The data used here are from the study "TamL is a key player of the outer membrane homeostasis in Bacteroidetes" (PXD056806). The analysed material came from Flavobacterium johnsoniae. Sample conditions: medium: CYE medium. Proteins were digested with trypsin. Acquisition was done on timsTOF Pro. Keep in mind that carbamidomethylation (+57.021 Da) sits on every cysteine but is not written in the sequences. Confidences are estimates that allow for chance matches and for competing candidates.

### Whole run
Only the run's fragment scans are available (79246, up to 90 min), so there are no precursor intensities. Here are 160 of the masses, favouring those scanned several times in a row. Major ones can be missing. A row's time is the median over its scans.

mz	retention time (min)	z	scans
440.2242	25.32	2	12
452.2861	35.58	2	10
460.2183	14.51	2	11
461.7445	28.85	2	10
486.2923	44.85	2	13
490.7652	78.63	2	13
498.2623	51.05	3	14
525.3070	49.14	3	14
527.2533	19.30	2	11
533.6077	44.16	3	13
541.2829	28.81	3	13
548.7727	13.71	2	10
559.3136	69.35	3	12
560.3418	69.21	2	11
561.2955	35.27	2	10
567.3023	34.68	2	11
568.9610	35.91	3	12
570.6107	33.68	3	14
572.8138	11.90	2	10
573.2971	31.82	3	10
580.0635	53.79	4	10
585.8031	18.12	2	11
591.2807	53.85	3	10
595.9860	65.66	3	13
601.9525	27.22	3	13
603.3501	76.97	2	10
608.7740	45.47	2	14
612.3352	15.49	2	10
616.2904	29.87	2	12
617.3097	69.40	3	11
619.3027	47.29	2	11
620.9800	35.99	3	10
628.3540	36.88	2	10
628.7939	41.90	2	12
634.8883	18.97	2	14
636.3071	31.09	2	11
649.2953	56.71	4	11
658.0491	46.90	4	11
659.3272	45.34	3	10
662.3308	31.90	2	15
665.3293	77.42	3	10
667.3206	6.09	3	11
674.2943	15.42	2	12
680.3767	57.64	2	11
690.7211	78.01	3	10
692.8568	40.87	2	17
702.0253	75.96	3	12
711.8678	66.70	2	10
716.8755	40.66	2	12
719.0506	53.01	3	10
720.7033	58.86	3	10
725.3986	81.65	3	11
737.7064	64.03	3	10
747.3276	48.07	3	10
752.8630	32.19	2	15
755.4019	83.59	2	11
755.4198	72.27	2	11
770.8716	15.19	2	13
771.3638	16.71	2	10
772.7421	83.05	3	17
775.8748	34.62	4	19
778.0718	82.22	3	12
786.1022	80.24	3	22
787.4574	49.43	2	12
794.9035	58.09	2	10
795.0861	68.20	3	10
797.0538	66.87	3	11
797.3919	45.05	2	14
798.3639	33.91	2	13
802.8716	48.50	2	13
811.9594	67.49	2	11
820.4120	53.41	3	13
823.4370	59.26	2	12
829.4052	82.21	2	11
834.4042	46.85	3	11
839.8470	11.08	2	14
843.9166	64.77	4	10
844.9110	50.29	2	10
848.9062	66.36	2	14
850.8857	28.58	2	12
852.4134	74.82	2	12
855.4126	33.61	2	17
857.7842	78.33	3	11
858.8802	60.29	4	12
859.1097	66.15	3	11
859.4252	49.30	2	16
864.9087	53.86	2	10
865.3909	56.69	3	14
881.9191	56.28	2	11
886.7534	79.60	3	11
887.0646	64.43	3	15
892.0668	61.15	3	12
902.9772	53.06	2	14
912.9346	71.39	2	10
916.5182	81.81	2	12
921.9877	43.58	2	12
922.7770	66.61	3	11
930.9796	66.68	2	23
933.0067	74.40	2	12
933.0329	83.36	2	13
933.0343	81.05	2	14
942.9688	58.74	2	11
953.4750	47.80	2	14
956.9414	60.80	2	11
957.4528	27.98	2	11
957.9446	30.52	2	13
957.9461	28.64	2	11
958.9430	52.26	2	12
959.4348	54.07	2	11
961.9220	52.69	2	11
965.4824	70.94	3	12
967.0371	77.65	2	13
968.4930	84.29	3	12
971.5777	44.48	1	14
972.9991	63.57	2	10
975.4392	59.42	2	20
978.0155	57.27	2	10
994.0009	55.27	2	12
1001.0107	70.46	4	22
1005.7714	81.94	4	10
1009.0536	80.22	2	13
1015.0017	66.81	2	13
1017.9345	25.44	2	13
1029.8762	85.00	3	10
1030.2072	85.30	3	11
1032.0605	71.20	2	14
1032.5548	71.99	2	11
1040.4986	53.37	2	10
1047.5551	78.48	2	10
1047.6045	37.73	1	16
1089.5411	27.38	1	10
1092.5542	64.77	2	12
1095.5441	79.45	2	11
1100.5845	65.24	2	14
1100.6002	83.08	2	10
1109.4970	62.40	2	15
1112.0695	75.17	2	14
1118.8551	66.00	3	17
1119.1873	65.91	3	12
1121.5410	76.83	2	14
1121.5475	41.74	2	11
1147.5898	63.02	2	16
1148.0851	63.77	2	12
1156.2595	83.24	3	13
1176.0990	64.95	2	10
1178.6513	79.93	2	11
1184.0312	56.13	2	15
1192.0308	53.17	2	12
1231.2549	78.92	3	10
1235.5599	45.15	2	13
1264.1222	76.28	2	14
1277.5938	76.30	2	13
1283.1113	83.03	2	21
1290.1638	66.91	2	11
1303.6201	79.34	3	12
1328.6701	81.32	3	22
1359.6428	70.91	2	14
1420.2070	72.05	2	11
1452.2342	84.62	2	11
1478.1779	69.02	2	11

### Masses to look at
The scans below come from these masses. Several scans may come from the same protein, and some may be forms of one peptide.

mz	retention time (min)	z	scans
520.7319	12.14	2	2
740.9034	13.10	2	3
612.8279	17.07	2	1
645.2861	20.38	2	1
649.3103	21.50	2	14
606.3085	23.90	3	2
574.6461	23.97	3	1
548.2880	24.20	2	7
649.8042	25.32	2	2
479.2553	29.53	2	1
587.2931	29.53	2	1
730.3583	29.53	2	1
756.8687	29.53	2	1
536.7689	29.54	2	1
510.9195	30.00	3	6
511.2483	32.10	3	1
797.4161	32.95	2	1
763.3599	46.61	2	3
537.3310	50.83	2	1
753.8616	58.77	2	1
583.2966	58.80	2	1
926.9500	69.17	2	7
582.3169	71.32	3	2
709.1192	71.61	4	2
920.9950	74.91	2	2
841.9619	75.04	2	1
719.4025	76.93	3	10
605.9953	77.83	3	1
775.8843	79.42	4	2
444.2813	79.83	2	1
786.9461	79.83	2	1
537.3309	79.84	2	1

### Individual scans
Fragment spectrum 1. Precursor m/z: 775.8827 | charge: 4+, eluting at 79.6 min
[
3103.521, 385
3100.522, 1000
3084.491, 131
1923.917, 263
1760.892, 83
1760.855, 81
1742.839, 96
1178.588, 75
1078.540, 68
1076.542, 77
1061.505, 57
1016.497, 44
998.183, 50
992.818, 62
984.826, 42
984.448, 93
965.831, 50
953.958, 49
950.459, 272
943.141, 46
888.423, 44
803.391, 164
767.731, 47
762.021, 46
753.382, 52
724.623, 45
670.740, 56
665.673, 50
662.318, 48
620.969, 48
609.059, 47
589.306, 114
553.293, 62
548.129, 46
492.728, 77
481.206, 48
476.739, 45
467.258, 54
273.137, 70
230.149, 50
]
Annotated peaks: nothing assigned
Possible sequences: no peptide assigned

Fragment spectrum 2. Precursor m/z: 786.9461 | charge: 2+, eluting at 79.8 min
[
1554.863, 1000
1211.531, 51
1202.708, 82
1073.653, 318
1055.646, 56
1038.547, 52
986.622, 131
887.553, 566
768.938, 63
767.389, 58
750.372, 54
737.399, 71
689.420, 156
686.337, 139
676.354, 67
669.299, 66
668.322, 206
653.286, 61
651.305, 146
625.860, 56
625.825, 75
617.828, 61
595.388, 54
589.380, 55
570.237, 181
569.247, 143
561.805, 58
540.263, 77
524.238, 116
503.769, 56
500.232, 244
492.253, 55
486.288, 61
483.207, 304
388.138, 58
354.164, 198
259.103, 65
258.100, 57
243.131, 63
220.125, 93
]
Annotated peaks: 243.131: int(EL), 354.164: b3-NH3, 483.207: b4-NH3, 500.232: b4, 569.247: b5-H2O, 570.237: b5-NH3, 668.322: b6-H2O, 669.299: b6-NH3, 686.337: b6, 689.420: y7, 767.389: b7-H2O, 887.553: y9, 986.622: y10, 1055.646: y11-H2O, 1073.653: y11, 1202.708: y12
Possible sequences:
1. QELESVVVTTALGVK (90%)

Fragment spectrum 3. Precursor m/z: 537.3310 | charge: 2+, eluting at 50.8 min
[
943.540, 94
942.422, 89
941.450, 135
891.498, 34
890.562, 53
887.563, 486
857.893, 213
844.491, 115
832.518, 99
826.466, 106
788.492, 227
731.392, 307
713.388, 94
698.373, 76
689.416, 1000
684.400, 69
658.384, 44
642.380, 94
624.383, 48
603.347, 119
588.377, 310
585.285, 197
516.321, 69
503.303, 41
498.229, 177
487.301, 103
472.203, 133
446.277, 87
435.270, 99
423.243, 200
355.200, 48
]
Annotated peaks: 588.377: y6, 658.384: b7, 788.492: y8, 887.563: y9
Possible sequences:
1. SVVVTTALGVK (99%)

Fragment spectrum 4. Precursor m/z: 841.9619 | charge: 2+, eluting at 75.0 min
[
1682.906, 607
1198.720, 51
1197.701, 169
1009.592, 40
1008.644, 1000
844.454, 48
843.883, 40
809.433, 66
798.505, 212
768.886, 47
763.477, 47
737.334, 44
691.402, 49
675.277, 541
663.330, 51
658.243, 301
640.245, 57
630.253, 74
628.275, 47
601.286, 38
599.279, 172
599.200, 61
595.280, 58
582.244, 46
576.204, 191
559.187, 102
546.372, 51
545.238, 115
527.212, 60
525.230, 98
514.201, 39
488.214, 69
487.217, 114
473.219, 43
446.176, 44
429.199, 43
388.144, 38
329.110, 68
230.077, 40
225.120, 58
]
Annotated peaks: 230.077: int(DN), 388.144: int(SDNA), 487.217: b5, 527.212: b6-NH3, 658.243: b7-NH3, 675.277: b7, 691.402: y14^2+, 798.505: y8, 1008.644: y10, 1682.906: p
Possible sequences:
1. VSDNAGMPLPGVSVLVK (50%)

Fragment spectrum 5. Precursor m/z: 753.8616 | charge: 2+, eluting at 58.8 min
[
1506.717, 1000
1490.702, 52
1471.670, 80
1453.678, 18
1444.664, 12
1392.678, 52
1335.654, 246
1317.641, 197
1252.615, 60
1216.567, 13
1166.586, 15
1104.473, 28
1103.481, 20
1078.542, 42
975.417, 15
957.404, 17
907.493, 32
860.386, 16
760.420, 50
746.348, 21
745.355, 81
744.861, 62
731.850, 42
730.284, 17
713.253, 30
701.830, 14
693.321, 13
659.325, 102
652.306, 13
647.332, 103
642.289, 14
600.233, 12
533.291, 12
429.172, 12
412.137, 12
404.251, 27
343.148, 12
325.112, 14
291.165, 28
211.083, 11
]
Annotated peaks: 291.165: y3, 325.112: b4-NH3, 404.251: y4, 429.172: b5, 533.291: y5, 600.233: b7, 647.332: y6, 659.325: y13-H2O^2+, 730.284: b8-NH3, 744.861: p-H2O^2+, 745.355: p-NH3^2+, 760.420: y7, 860.386: b9, 907.493: y8, 957.404: b10-NH3, 1078.542: y10, 1103.481: b11, 1216.567: b12, 1252.615: y12, 1317.641: y13-H2O, 1335.654: y13, 1392.678: y14, 1506.717: p
Possible sequences:
1. NGT[Dehydrated]SSGNFLNELSGK (85%)

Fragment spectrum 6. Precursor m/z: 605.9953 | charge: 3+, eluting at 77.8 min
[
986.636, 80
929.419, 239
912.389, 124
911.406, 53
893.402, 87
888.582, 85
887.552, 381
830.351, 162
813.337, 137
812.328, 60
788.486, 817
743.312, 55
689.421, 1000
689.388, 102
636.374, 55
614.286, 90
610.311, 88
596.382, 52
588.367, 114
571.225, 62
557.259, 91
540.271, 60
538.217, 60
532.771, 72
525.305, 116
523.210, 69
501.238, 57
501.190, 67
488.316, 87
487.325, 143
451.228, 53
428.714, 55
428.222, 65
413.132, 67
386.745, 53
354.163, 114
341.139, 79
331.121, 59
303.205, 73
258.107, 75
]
Against scan 2, this peptide measures about 243.09 Da heavier. Recurring here: scan 2's y7, y9 and y10. Shifted by that mass: scan 2's b4 to 743.312 (b7 here), b6 to 929.419 (b9 here).
Annotated peaks: 258.107: int(QE), 303.205: y3, 487.325: y5, 501.190: b5, 588.367: y6, 614.286: b6, 689.421: y7, 743.312: b7, 788.486: y8, 812.328: b8-H2O, 813.337: b8-NH3, 830.351: b8, 887.552: y9, 911.406: b9-H2O, 912.389: b9-NH3, 929.419: b9, 986.636: y10
Possible sequences:
1. GDAQELESVVVTTALGVK (99%)

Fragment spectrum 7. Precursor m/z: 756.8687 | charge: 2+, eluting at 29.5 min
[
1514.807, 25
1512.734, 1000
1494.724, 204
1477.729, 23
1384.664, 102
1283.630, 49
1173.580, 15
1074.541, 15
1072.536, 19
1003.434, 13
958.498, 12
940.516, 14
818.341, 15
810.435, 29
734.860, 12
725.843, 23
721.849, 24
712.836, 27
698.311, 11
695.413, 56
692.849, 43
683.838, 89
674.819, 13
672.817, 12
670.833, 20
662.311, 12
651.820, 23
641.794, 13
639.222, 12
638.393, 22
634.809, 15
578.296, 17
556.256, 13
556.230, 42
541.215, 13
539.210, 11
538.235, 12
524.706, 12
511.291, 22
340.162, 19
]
Annotated peaks: 340.162: b4, 538.235: b6-H2O, 539.210: b6-NH3, 556.230: b6, 578.296: y10-H2O^2+, 638.393: y5, 674.819: b13-H2O^2+, 683.838: y12-H2O^2+, 692.849: y12^2+, 695.413: y6, 712.836: y13-NH3^2+, 810.435: y7, 818.341: b8, 1003.434: b10, 1072.536: y9, 1173.580: y10, 1283.630: y11-H2O, 1384.664: y12, 1512.734: p
Possible sequences:
1. AGT[Dehydrated]QTDFDGKYSIK (75%)
2. AGTQT[Dehydrated]DFDGKYSIK (10%)

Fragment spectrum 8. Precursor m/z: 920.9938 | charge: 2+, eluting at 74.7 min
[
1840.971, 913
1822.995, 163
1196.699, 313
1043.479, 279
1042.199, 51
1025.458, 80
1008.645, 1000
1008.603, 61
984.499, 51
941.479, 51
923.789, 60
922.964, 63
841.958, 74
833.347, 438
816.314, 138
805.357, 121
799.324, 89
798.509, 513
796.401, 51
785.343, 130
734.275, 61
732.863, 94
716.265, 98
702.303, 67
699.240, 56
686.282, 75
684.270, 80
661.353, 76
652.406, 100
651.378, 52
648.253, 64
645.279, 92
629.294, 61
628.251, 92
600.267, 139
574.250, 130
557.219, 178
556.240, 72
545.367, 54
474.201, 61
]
Annotated peaks: 545.367: y5, 556.240: b6-H2O, 557.219: b6-NH3, 574.250: b6, 628.251: b7-NH3, 645.279: b7, 702.303: b8, 798.509: y8, 816.314: b9-NH3, 833.347: b9, 841.958: y17^2+, 1008.645: y10, 1025.458: b11-H2O, 1043.479: b11, 1196.699: y12, 1840.971: p
Possible sequences:
1. GTVSDNAGMPLPGVSVLVK (90%)

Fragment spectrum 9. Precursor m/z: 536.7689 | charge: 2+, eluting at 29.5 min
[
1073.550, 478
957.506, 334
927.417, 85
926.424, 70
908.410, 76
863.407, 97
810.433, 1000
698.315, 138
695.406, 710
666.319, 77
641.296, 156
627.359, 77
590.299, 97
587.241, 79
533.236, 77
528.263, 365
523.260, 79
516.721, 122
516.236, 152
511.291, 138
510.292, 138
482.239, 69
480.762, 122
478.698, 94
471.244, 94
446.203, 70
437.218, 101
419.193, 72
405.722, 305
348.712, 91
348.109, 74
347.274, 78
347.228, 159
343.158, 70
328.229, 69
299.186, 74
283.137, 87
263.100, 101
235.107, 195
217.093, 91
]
Annotated peaks: 235.107: a2, 263.100: b2, 347.228: y3, 405.722: y7^2+, 510.292: y4, 695.406: y6, 810.433: y7, 908.410: b8-H2O, 926.424: b8, 957.506: y8
Possible sequences:
1. DFDGKYSIK (99%)

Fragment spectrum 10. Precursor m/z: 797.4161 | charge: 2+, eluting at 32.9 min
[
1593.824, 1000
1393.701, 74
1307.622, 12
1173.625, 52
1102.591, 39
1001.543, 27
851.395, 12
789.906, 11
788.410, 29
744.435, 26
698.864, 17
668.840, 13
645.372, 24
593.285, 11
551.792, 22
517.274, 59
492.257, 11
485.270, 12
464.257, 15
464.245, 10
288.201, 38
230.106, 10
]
Annotated peaks: 288.201: y2, 485.270: int(QEVK), 517.274: y5, 551.792: y10^2+, 593.285: b6, 645.372: y6, 668.840: y12^2+, 744.435: y7, 788.410: p-H2O^2+, 1001.543: y9, 1102.591: y10, 1173.625: y11, 1393.701: y13, 1593.824: p
Possible sequences:
1. SLGYATQEVKGGDLR (99%)

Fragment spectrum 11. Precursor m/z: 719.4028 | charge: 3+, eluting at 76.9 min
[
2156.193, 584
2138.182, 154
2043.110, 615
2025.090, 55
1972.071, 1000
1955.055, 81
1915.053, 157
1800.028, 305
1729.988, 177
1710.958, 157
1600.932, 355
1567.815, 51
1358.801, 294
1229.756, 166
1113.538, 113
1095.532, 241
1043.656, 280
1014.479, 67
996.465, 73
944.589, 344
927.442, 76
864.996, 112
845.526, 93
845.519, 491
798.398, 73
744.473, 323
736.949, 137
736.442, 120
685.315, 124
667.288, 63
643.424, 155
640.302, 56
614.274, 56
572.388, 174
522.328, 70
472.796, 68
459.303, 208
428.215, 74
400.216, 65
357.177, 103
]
Annotated peaks: 357.177: b4, 400.216: a5, 428.215: b5, 459.303: y4, 472.796: y9^2+, 522.328: y10^2+, 572.388: y5, 643.424: y6, 685.315: b7, 736.442: y14^2+, 736.949: y14^2+ 13C, 744.473: y7, 798.398: b8, 845.519: y8, 864.996: y16^2+, 927.442: b9, 944.589: y9, 996.465: b10-H2O, 1014.479: b10, 1043.656: y10, 1095.532: b11-H2O, 1113.538: b11, 1229.756: y12, 1358.801: y13, 1600.932: y15, 1800.028: y17, 1915.053: y18, 1955.055: y19-NH3, 1972.071: y19, 2025.090: y20-H2O, 2043.110: y20, 2156.193: p
Possible sequences:
1. LAGDAQELESVVVTTALGVKR (99%)

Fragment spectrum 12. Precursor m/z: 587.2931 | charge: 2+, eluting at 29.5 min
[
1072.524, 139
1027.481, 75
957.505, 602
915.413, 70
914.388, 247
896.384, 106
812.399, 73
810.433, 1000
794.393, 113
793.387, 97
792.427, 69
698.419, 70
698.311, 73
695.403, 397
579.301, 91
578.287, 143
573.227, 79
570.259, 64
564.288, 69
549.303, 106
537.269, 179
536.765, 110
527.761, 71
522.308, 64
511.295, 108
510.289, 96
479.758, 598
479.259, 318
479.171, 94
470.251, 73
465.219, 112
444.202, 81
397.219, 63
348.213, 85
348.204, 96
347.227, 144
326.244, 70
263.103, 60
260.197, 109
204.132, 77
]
Compared with scan 9, this peptide measures about 101.05 Da heavier. Recurring here: that scan's y3, y4, y6, y7 and y8. Moved by the same mass: scan 9's b8 to 1027.481 (b9 here).
Annotated peaks: 260.197: y2, 263.103: int(DF), 347.227: y3, 348.204: y6^2+, 470.251: y8-H2O^2+, 479.171: b4, 479.259: y8^2+, 510.289: y4, 527.761: y9-H2O^2+, 536.765: y9^2+, 578.287: p-H2O^2+, 695.403: y6, 792.427: y7-H2O, 810.433: y7, 896.384: b8-H2O, 914.388: b8, 957.505: y8, 1027.481: b9, 1072.524: y9
Possible sequences:
1. TDFDGKYSIK (99%)

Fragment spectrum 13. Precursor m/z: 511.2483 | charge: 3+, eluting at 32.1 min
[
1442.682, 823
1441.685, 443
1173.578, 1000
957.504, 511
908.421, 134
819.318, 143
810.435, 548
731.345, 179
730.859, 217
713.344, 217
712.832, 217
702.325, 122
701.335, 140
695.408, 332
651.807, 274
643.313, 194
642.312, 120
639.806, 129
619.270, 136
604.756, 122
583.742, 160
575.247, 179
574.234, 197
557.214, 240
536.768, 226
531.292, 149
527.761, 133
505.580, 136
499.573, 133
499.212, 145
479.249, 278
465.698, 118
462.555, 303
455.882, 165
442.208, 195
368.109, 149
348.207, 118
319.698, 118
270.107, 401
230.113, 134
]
Compared with scan 12, this peptide measures about 358.15 Da heavier. The peaks in common include scan 12's y6, y6^2+, y7, y8, y8^2+ and y9^2+.
Annotated peaks: 230.113: b3, 319.698: y5^2+, 348.207: y6^2+, 479.249: y8^2+, 527.761: y9-H2O^2+, 536.768: y9^2+, 557.214: b6-H2O, 651.807: y11^2+, 695.408: y6, 810.435: y7, 819.318: b8-H2O, 957.504: y8, 1173.578: y10, 1442.682: y13-H2O
Possible sequences:
1. AGTQ[Deamidated]TDFDGKYSIK (98%)

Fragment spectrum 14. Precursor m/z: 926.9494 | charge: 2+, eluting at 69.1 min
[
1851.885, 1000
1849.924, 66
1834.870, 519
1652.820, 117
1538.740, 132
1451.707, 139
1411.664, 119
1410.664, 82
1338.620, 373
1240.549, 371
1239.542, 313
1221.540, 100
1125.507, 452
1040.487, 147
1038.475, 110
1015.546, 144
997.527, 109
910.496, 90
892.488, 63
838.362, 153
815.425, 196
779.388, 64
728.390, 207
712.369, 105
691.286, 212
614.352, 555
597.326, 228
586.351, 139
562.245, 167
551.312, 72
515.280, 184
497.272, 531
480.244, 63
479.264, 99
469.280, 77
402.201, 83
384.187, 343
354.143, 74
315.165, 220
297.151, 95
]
Annotated peaks: 297.151: b3-H2O, 315.165: b3, 384.187: b4-H2O, 402.201: b4, 497.272: b5-H2O, 515.280: b5, 562.245: y5, 597.326: b6-NH3, 614.352: b6, 691.286: y6, 728.390: b7, 815.425: b8, 838.362: y7, 910.496: b9-H2O, 997.527: b10-H2O, 1015.546: b10, 1038.475: y9, 1125.507: y10, 1221.540: y11-H2O, 1239.542: y11, 1240.549: y11 13C, 1338.620: y12, 1451.707: y13, 1538.740: y14
Possible sequences:
1. NSLSLVNSISFEDGNEK (45%)
2. NSLSLVNSISFEDANDK (45%)

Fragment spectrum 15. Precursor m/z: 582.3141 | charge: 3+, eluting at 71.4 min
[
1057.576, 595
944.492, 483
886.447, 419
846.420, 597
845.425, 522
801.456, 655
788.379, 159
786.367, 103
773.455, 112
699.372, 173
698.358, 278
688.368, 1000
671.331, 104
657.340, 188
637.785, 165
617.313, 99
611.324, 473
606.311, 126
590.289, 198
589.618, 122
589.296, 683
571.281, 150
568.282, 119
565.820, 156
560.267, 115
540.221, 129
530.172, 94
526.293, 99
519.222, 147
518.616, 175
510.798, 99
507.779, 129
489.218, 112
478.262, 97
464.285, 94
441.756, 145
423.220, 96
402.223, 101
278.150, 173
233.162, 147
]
Annotated peaks: 278.150: y2, 423.220: y7^2+, 441.756: b9-H2O^2+, 571.281: b6-H2O, 589.296: b6, 611.324: y5, 671.331: b7-NH3, 688.368: b7, 698.358: y6, 773.455: a8, 801.456: b8, 845.425: y7, 944.492: y8, 1057.576: y9
Possible sequences:
1. KASSSQVLVFSYIGMK (90%)

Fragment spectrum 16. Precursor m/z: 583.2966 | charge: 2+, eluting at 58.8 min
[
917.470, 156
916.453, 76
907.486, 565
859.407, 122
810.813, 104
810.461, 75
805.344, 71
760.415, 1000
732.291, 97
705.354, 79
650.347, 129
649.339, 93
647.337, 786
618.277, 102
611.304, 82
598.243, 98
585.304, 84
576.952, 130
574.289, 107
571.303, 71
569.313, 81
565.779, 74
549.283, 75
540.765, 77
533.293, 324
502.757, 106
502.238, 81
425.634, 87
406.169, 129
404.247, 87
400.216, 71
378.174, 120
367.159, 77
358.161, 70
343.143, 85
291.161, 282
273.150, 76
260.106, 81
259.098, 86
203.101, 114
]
Compared with scan 5, the neutral mass is about 341.13 Da lighter. The peaks in common include that scan's y3, y4, y5, y6, y7 and y8. Shifted by that mass: scan 5's b7 to 259.098 (b3 here).
Annotated peaks: 259.098: b3, 273.150: y3-H2O, 291.161: y3, 378.174: a4, 404.247: y4, 406.169: b4, 502.238: b5-NH3, 502.757: y9-NH3^2+, 533.293: y5, 574.289: p-H2O^2+, 647.337: y6, 760.415: y7, 907.486: y8
Possible sequences:
1. SGNFLNELSGK (99%)

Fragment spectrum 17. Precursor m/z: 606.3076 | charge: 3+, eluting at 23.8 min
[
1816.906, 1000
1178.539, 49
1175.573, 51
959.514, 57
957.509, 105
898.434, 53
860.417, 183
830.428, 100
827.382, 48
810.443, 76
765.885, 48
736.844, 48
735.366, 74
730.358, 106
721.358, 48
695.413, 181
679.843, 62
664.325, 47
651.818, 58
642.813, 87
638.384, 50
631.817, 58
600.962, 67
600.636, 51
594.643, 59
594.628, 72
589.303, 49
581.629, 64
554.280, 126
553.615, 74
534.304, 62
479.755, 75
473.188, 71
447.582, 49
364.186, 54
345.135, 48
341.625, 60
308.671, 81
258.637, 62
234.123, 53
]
Compared with scan 12, the neutral mass is about 643.33 Da heavier. Shared peaks include scan 12's y6, y7 and y8.
Annotated peaks: 258.637: b6^2+, 364.186: b8-H2O^2+, 600.636: p-NH3^3+, 638.384: y5, 642.813: y11-NH3^2+, 695.413: y6, 721.358: y13-H2O^2+, 730.358: y13^2+, 765.885: y14^2+, 810.443: y7, 827.382: b16-NH3^2+, 860.417: b9, 957.509: y8
Possible sequences:
1. GTKAGTQTDFDGKYSIK (90%)

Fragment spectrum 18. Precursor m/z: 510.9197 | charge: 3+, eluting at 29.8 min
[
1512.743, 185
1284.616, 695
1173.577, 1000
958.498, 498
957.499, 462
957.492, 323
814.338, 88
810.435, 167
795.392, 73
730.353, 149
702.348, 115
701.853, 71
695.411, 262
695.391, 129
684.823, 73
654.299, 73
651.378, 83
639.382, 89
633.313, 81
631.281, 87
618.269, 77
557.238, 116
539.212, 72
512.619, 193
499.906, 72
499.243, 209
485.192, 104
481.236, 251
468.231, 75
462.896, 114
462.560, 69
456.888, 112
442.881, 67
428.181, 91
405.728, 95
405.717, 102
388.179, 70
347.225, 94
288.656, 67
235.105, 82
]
Against scan 13, this peptide measures about 0.99 Da lighter. Recurring here: that scan's y6, y7, y8 and y10.
Annotated peaks: 347.225: y3, 388.179: int(GTQT), 405.717: y7^2+, 468.231: y12^3+, 695.411: y6, 701.853: y12^2+, 730.353: y13^2+, 810.435: y7, 957.499: y8, 958.498: y8 13C, 1173.577: y10, 1284.616: y11-NH3
Possible sequences:
1. AGTQTDFDGKYSIK (99%)

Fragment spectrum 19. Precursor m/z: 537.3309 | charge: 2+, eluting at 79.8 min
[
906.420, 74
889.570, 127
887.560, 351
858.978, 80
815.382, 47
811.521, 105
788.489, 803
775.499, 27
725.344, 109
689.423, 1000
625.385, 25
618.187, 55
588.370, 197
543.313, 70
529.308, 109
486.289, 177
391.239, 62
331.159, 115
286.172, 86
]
Same precursor as scan 3, but 29 min later. Shared peaks include that scan's y6, y8 and y9.
Annotated peaks: 286.172: b3, 486.289: b5, 588.370: y6, 689.423: y7, 788.489: y8, 887.560: y9
Possible sequences:
1. SVVVTTALGVK (90%)

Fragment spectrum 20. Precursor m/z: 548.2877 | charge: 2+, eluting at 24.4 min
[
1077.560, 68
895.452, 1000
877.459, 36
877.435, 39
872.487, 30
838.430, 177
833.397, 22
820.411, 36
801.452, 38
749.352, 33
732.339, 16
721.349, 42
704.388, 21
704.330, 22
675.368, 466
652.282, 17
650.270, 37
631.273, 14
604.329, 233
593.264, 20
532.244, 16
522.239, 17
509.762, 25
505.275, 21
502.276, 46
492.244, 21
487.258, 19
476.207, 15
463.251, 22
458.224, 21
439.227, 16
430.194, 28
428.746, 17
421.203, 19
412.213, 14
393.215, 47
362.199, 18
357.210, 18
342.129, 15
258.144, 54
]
Compared with scan 10, the neutral mass is about 498.26 Da lighter. Moved by the same mass: that scan's y10 to 604.329 (y5 here), y11 to 675.368 (y6 here), y13 to 895.452 (y8 here).
Annotated peaks: 258.144: b3, 357.210: y3-H2O, 393.215: a4, 421.203: b4, 430.194: int(ATQE), 439.227: y8-H2O^2+, 458.224: int(TQEV), 492.244: b5, 604.329: y5, 675.368: y6, 704.330: b7-NH3, 721.349: b7, 820.411: y7-H2O, 838.430: y7, 877.435: y8-H2O, 895.452: y8
Possible sequences:
1. SLGYATQEVK (99%)

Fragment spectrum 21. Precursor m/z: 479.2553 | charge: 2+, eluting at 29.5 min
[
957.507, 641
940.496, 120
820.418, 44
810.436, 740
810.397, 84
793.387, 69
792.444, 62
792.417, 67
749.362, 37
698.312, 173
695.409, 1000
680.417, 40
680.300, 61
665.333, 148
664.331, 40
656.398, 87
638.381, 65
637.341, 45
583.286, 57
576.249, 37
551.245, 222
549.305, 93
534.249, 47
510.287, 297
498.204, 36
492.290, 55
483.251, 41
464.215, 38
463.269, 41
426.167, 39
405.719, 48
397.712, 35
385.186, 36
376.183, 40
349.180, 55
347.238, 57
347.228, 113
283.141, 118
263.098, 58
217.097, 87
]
Compared with scan 9, the neutral mass is about 115.03 Da lighter. Shared peaks include scan 9's y3, y4, y6, y7 and y7^2+.
Annotated peaks: 263.098: b2, 347.228: y3, 405.719: y7^2+, 464.215: int(DGKY), 492.290: y4-H2O, 510.287: y4, 638.381: y5, 680.300: b6-H2O, 695.409: y6, 698.312: b6, 792.417: y7-H2O, 793.387: b7-H2O, 810.436: y7
Possible sequences:
1. FDGKYSIK (99%)

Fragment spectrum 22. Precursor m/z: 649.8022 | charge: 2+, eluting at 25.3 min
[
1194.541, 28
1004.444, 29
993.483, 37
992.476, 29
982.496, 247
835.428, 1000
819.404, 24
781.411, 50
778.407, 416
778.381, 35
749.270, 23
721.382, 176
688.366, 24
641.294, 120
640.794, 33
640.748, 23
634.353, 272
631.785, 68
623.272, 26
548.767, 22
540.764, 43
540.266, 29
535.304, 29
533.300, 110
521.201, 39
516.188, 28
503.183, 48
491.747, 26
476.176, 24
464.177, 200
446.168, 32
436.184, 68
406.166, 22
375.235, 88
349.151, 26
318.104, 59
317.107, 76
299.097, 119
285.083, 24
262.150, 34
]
Annotated peaks: 262.150: y2, 299.097: b3-H2O, 317.107: b3, 349.151: int(SNF), 375.235: y3, 436.184: a4, 446.168: b4-H2O, 464.177: b4, 491.747: y10^2+, 503.183: b5-H2O, 521.201: b5, 533.300: y5, 540.266: y11-NH3^2+, 548.767: y11^2+, 634.353: y6, 640.794: p-H2O^2+, 641.294: p-NH3^2+, 721.382: y7, 749.270: b8-NH3, 778.407: y8, 835.428: y9, 982.496: y10
Possible sequences:
1. N[Deamidated]SNFGGSTSAISR (90%)
2. NSN[Deamidated]FGGSTSAISR (10%)

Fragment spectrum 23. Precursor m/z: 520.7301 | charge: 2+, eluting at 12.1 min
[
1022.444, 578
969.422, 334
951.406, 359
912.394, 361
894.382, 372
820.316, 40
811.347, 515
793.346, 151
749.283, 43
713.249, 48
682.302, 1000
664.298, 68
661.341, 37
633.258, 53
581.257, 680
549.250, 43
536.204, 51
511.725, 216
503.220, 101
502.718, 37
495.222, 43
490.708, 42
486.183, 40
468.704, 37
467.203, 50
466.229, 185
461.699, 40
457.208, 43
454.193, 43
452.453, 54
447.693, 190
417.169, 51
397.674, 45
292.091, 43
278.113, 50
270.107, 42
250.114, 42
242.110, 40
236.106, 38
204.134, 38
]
Relative to scan 13, the neutral mass is about 491.28 Da lighter. Shifted by that mass: that scan's y6 to 204.134 (y2 here), y8 to 466.229 (y4 here), y10 to 682.302 (y6 here).
Annotated peaks: 204.134: y2, 447.693: y8-H2O^2+, 466.229: y4, 511.725: p-H2O^2+, 581.257: y5, 664.298: y6-H2O, 682.302: y6, 811.347: y7, 894.382: y8-H2O, 912.394: y8, 951.406: y9-H2O, 969.422: y9
Possible sequences:
1. AGTQ[Deamidated]TDFDGK (99%)

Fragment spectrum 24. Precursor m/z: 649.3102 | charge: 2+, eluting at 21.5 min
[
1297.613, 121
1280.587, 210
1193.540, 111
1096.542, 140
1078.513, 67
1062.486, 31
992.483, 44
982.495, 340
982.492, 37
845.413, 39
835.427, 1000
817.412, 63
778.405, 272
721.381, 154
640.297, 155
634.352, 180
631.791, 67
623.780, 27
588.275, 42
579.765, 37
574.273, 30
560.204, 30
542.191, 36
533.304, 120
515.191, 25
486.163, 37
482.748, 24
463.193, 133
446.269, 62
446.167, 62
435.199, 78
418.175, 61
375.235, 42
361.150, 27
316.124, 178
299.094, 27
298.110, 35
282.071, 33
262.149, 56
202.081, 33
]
Against scan 22, the neutral mass is about 0.98 Da lighter. Shared peaks include scan 22's y2, y3, y5, y6, y7, y8, y9 and y10. Shifted by that mass: that scan's b3 to 316.124, b4 to 463.193.
Annotated peaks: 202.081: b2, 262.149: y2, 316.124: b3, 375.235: y3, 435.199: a4, 446.167: b4-NH3, 446.269: y4, 463.193: b4, 482.748: y10-H2O^2+, 533.304: y5, 634.352: y6, 721.381: y7, 778.405: y8, 817.412: y9-H2O, 835.427: y9, 982.495: y10, 1096.542: y11, 1297.613: p
Possible sequences:
1. NSNFGGSTSAISR (99%)

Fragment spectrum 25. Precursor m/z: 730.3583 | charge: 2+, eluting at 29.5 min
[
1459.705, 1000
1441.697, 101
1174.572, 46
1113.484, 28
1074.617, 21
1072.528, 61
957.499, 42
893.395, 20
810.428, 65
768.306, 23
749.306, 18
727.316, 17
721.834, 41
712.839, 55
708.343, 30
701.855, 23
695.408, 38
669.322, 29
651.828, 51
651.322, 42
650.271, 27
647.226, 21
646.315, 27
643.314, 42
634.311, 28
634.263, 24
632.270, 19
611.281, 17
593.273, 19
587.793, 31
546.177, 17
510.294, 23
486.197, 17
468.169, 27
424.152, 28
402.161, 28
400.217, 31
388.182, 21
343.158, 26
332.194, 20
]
Compared with scan 18, this peptide measures about 71.04 Da lighter. Recurring here: scan 18's y6, y7, y8 and y12^2+.
Annotated peaks: 388.182: b4, 510.294: y4, 632.270: b6-H2O, 650.271: b6, 651.322: y11^2+, 651.828: y11^2+ 13C, 695.408: y6, 701.855: y12^2+, 721.834: p-NH3^2+, 810.428: y7, 957.499: y8, 1072.528: y9, 1113.484: b10, 1459.705: p
Possible sequences:
1. GTQTDFDGKYSIK (99%)

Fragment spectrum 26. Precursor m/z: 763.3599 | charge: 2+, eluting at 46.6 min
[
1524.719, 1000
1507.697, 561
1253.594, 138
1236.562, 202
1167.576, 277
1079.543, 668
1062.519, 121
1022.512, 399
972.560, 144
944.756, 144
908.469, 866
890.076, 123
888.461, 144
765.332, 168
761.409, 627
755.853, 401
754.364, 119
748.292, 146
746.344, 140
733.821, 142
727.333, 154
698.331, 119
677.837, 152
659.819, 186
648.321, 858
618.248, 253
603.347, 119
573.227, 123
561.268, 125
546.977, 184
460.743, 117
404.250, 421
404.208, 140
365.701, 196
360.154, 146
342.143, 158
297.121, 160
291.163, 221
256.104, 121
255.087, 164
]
Annotated peaks: 291.163: y3, 342.143: b4-H2O, 360.154: b4, 404.250: y4, 618.248: b7, 648.321: y6, 677.837: y13^2+, 748.292: b8-NH3, 754.364: p-H2O^2+, 761.409: y7, 908.469: y8, 1022.512: y9, 1062.519: y10-NH3, 1079.543: y10, 1236.562: y12-NH3, 1253.594: y12
Possible sequences:
1. NGTSSGNFLN[Deamidated]ELSGK (95%)

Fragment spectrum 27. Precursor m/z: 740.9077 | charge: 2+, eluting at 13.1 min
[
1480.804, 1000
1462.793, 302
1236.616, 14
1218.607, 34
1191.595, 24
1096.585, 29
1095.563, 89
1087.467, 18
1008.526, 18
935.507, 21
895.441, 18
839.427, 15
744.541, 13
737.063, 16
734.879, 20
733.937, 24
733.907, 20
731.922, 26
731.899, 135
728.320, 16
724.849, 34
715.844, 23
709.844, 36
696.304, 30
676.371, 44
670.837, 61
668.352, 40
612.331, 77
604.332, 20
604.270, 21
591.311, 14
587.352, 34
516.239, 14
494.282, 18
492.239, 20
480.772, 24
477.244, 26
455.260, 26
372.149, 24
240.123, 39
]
Annotated peaks: 455.260: b4-H2O, 604.332: y5, 612.331: y11^2+, 676.371: y12^2+, 731.899: p-H2O^2+, 895.441: y8, 1008.526: y9, 1095.563: y10, 1218.607: b11-NH3
Possible sequences:
1. EKKSLGYATQEVK (99%)

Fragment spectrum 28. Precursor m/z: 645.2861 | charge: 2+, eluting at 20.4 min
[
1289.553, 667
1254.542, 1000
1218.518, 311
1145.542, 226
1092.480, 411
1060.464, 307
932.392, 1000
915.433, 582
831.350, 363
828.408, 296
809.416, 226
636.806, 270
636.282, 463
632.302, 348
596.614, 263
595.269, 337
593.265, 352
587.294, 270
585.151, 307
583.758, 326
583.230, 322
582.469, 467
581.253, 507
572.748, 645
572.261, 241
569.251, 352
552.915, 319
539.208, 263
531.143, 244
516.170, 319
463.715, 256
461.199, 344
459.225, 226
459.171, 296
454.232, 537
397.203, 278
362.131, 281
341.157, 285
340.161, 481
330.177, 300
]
Relative to scan 18, the neutral mass is about 241.18 Da lighter. Shifted by that mass, divided by the ion's charge: that scan's y6 to 454.232 (y4 here), y7 to 569.251 (y5 here), y10 to 932.392 (y8 here), y12^2+ to 581.253 (y10^2+ here).
Annotated peaks: 340.161: b4-H2O, 397.203: y3, 454.232: y4, 459.225: b5, 569.251: y5, 572.261: y10-H2O^2+, 572.748: y10-NH3^2+, 581.253: y10^2+, 583.758: b11-H2O^2+, 636.282: p-H2O^2+, 831.350: y7, 932.392: y8, 1060.464: y9, 1218.518: y11, 1289.553: p
Possible sequences:
1. AGTQTDFDGKYS (99%)

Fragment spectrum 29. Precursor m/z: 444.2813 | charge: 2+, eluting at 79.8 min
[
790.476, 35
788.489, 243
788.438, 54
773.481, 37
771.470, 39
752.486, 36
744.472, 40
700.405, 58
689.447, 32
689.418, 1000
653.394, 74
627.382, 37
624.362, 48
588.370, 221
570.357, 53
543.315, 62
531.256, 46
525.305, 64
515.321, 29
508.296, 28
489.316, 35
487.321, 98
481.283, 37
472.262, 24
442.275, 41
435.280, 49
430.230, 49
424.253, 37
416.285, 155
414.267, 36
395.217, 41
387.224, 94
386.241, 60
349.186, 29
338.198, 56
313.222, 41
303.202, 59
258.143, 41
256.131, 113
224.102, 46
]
Compared with scan 19, the neutral mass is about 186.10 Da lighter. The peaks in common include scan 19's y6, y7 and y8.
Annotated peaks: 303.202: y3, 387.224: int(TTAL), 416.285: y4, 435.280: p-H2O^2+, 487.321: y5, 570.357: y6-H2O, 588.370: y6, 689.418: y7, 788.489: y8
Possible sequences:
1. VVTTALGVK (99%)

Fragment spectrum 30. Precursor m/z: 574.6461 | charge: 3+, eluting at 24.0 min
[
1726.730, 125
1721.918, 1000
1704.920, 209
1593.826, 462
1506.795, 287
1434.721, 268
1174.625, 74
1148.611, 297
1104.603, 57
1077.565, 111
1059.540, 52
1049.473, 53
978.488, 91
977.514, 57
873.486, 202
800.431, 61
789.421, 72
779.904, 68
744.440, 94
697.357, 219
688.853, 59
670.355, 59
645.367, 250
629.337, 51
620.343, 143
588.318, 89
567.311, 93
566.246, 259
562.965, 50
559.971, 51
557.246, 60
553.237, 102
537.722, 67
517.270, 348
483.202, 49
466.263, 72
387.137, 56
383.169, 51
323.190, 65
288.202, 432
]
Compared with scan 10, the neutral mass is about 128.10 Da heavier. The peaks in common include scan 10's y2, y5, y6 and y7.
Annotated peaks: 288.202: y2, 323.190: y6^2+, 517.270: y5, 620.343: b6, 645.367: y6, 688.853: y13-NH3^2+, 697.357: y13^2+, 744.440: y7, 873.486: y8, 978.488: b9, 1059.540: b10-H2O, 1077.565: b10, 1434.721: b14, 1506.795: y14, 1593.826: y15, 1721.918: p
Possible sequences:
1. KSLGYATQEVKGGDLR (99%)

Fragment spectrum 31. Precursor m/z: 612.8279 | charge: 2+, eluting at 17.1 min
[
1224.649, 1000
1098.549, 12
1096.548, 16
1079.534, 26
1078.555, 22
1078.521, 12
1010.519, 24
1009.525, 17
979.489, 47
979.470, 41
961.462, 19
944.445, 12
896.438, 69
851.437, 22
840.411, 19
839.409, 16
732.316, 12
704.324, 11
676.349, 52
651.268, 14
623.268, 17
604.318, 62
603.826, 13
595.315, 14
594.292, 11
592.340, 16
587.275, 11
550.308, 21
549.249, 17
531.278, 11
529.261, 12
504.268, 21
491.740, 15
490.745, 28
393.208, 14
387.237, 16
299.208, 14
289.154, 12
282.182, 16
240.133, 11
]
Annotated peaks: 504.268: y4, 603.826: p-H2O^2+, 604.318: p-NH3^2+, 676.349: y6, 839.409: y7, 896.438: y8, 961.462: b9-H2O, 979.470: b9, 1009.525: y9, 1078.555: b10, 1079.534: y10-NH3, 1096.548: y10, 1224.649: p
Possible sequences:
1. KSLGYATQ[Deamidated]EVK (98%)

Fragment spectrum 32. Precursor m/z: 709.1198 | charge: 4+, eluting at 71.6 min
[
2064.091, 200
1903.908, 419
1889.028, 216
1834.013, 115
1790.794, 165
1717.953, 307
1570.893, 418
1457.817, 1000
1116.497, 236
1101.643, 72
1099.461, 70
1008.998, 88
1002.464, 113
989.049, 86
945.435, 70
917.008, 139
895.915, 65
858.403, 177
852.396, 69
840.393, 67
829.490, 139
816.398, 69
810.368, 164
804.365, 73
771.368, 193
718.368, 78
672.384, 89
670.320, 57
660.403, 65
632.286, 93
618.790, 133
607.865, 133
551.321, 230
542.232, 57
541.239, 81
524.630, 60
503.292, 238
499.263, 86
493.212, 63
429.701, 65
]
Annotated peaks: 429.701: b9^2+, 493.212: b11-NH3^2+, 499.263: b5, 503.292: y4, 551.321: y11^2+, 607.865: y12^2+, 632.286: b13^2+, 670.320: b7, 672.384: y13^2+, 771.368: b8, 810.368: b16^2+, 829.490: y8, 840.393: b9-H2O, 858.403: b9, 945.435: b10, 1002.464: b11, 1099.461: b12-NH3, 1101.643: y11, 1116.497: b12, 1457.817: y14, 1570.893: y15, 1717.953: y16, 1889.028: y18
Possible sequences:
1. GGDLRNGTSSGNFLNELSGKVAGVNITR (99%)

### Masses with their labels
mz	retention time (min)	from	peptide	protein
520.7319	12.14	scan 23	AGTQ[Deamidated]TDFDGK	SusC-like TonB-dependent receptor (A5FMY7)
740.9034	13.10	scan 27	EKKSLGYATQEVK	SusC-like TonB-dependent receptor (A5FMY7)
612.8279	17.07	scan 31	KSLGYATQ[Deamidated]EVK	SusC-like TonB-dependent receptor (A5FMY7)
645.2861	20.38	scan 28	AGTQTDFDGKYS	SusC-like TonB-dependent receptor (A5FMY7)
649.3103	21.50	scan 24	NSNFGGSTSAISR	SusC-like TonB-dependent receptor (A5FMY7)
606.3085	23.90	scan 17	GTKAGTQTDFDGKYSIK	SusC-like TonB-dependent receptor (A5FMY7)
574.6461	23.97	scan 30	KSLGYATQEVKGGDLR	SusC-like TonB-dependent receptor (A5FMY7)
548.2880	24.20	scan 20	SLGYATQEVK	SusC-like TonB-dependent receptor (A5FMY7)
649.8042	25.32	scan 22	N[Deamidated]SNFGGSTSAISR (site uncertain)	SusC-like TonB-dependent receptor (A5FMY7)
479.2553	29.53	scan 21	FDGKYSIK	SusC-like TonB-dependent receptor (A5FMY7)
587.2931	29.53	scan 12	TDFDGKYSIK	SusC-like TonB-dependent receptor (A5FMY7)
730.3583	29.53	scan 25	GTQTDFDGKYSIK	SusC-like TonB-dependent receptor (A5FMY7)
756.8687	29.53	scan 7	AGT[Dehydrated]QTDFDGKYSIK (site uncertain)	SusC-like TonB-dependent receptor (A5FMY7)
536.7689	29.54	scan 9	DFDGKYSIK	SusC-like TonB-dependent receptor (A5FMY7)
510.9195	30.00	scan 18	AGTQTDFDGKYSIK	SusC-like TonB-dependent receptor (A5FMY7)
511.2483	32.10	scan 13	AGTQ[Deamidated]TDFDGKYSIK	SusC-like TonB-dependent receptor (A5FMY7)
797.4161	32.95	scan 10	SLGYATQEVKGGDLR	SusC-like TonB-dependent receptor (A5FMY7)
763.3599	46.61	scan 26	NGTSSGNFLN[Deamidated]ELSGK	SusC-like TonB-dependent receptor (A5FMY7)
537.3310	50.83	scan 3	SVVVTTALGVK	SusC-like TonB-dependent receptor (A5FMY7)
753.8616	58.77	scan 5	NGT[Dehydrated]SSGNFLNELSGK	SusC-like TonB-dependent receptor (A5FMY7)
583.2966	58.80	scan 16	SGNFLNELSGK	SusC-like TonB-dependent receptor (A5FMY7)
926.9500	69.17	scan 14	NSLSLVNSISFEDGNEK (only a guess)	SusC-like TonB-dependent receptor (A5FMY7), if the peptide is right
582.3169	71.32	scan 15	KASSSQVLVFSYIGMK	SusC-like TonB-dependent receptor (A5FMY7)
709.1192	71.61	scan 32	GGDLRNGTSSGNFLNELSGKVAGVNITR	SusC-like TonB-dependent receptor (A5FMY7)
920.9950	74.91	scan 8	GTVSDNAGMPLPGVSVLVK	SusC-like TonB-dependent receptor (A5FMY7)
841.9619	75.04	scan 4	VSDNAGMPLPGVSVLVK (only a guess)	SusC-like TonB-dependent receptor (A5FMY7), if the peptide is right
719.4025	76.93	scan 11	LAGDAQELESVVVTTALGVKR	SusC-like TonB-dependent receptor (A5FMY7)
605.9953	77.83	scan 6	GDAQELESVVVTTALGVK	SusC-like TonB-dependent receptor (A5FMY7)
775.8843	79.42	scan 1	unlabelled	-
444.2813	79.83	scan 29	VVTTALGVK	SusC-like TonB-dependent receptor (A5FMY7)
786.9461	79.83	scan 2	QELESVVVTTALGVK	SusC-like TonB-dependent receptor (A5FMY7)
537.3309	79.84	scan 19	SVVVTTALGVK	SusC-like TonB-dependent receptor (A5FMY7)

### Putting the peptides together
- Scans 2, 3, 5, 6, 7, 8, 9, 10, 11, 12, 13, 15, 16, 17, 18, 19, 20, 21, 22, 23, 24, 25, 26, 27, 28, 29, 30, 31 and 32: 24 peptides of SusC-like TonB-dependent receptor (Fjoh_0403, A5FMY7). These scans cover residues 29-79 and 94-168 of its 1083 residues. Scans 4 and 14 may belong here too.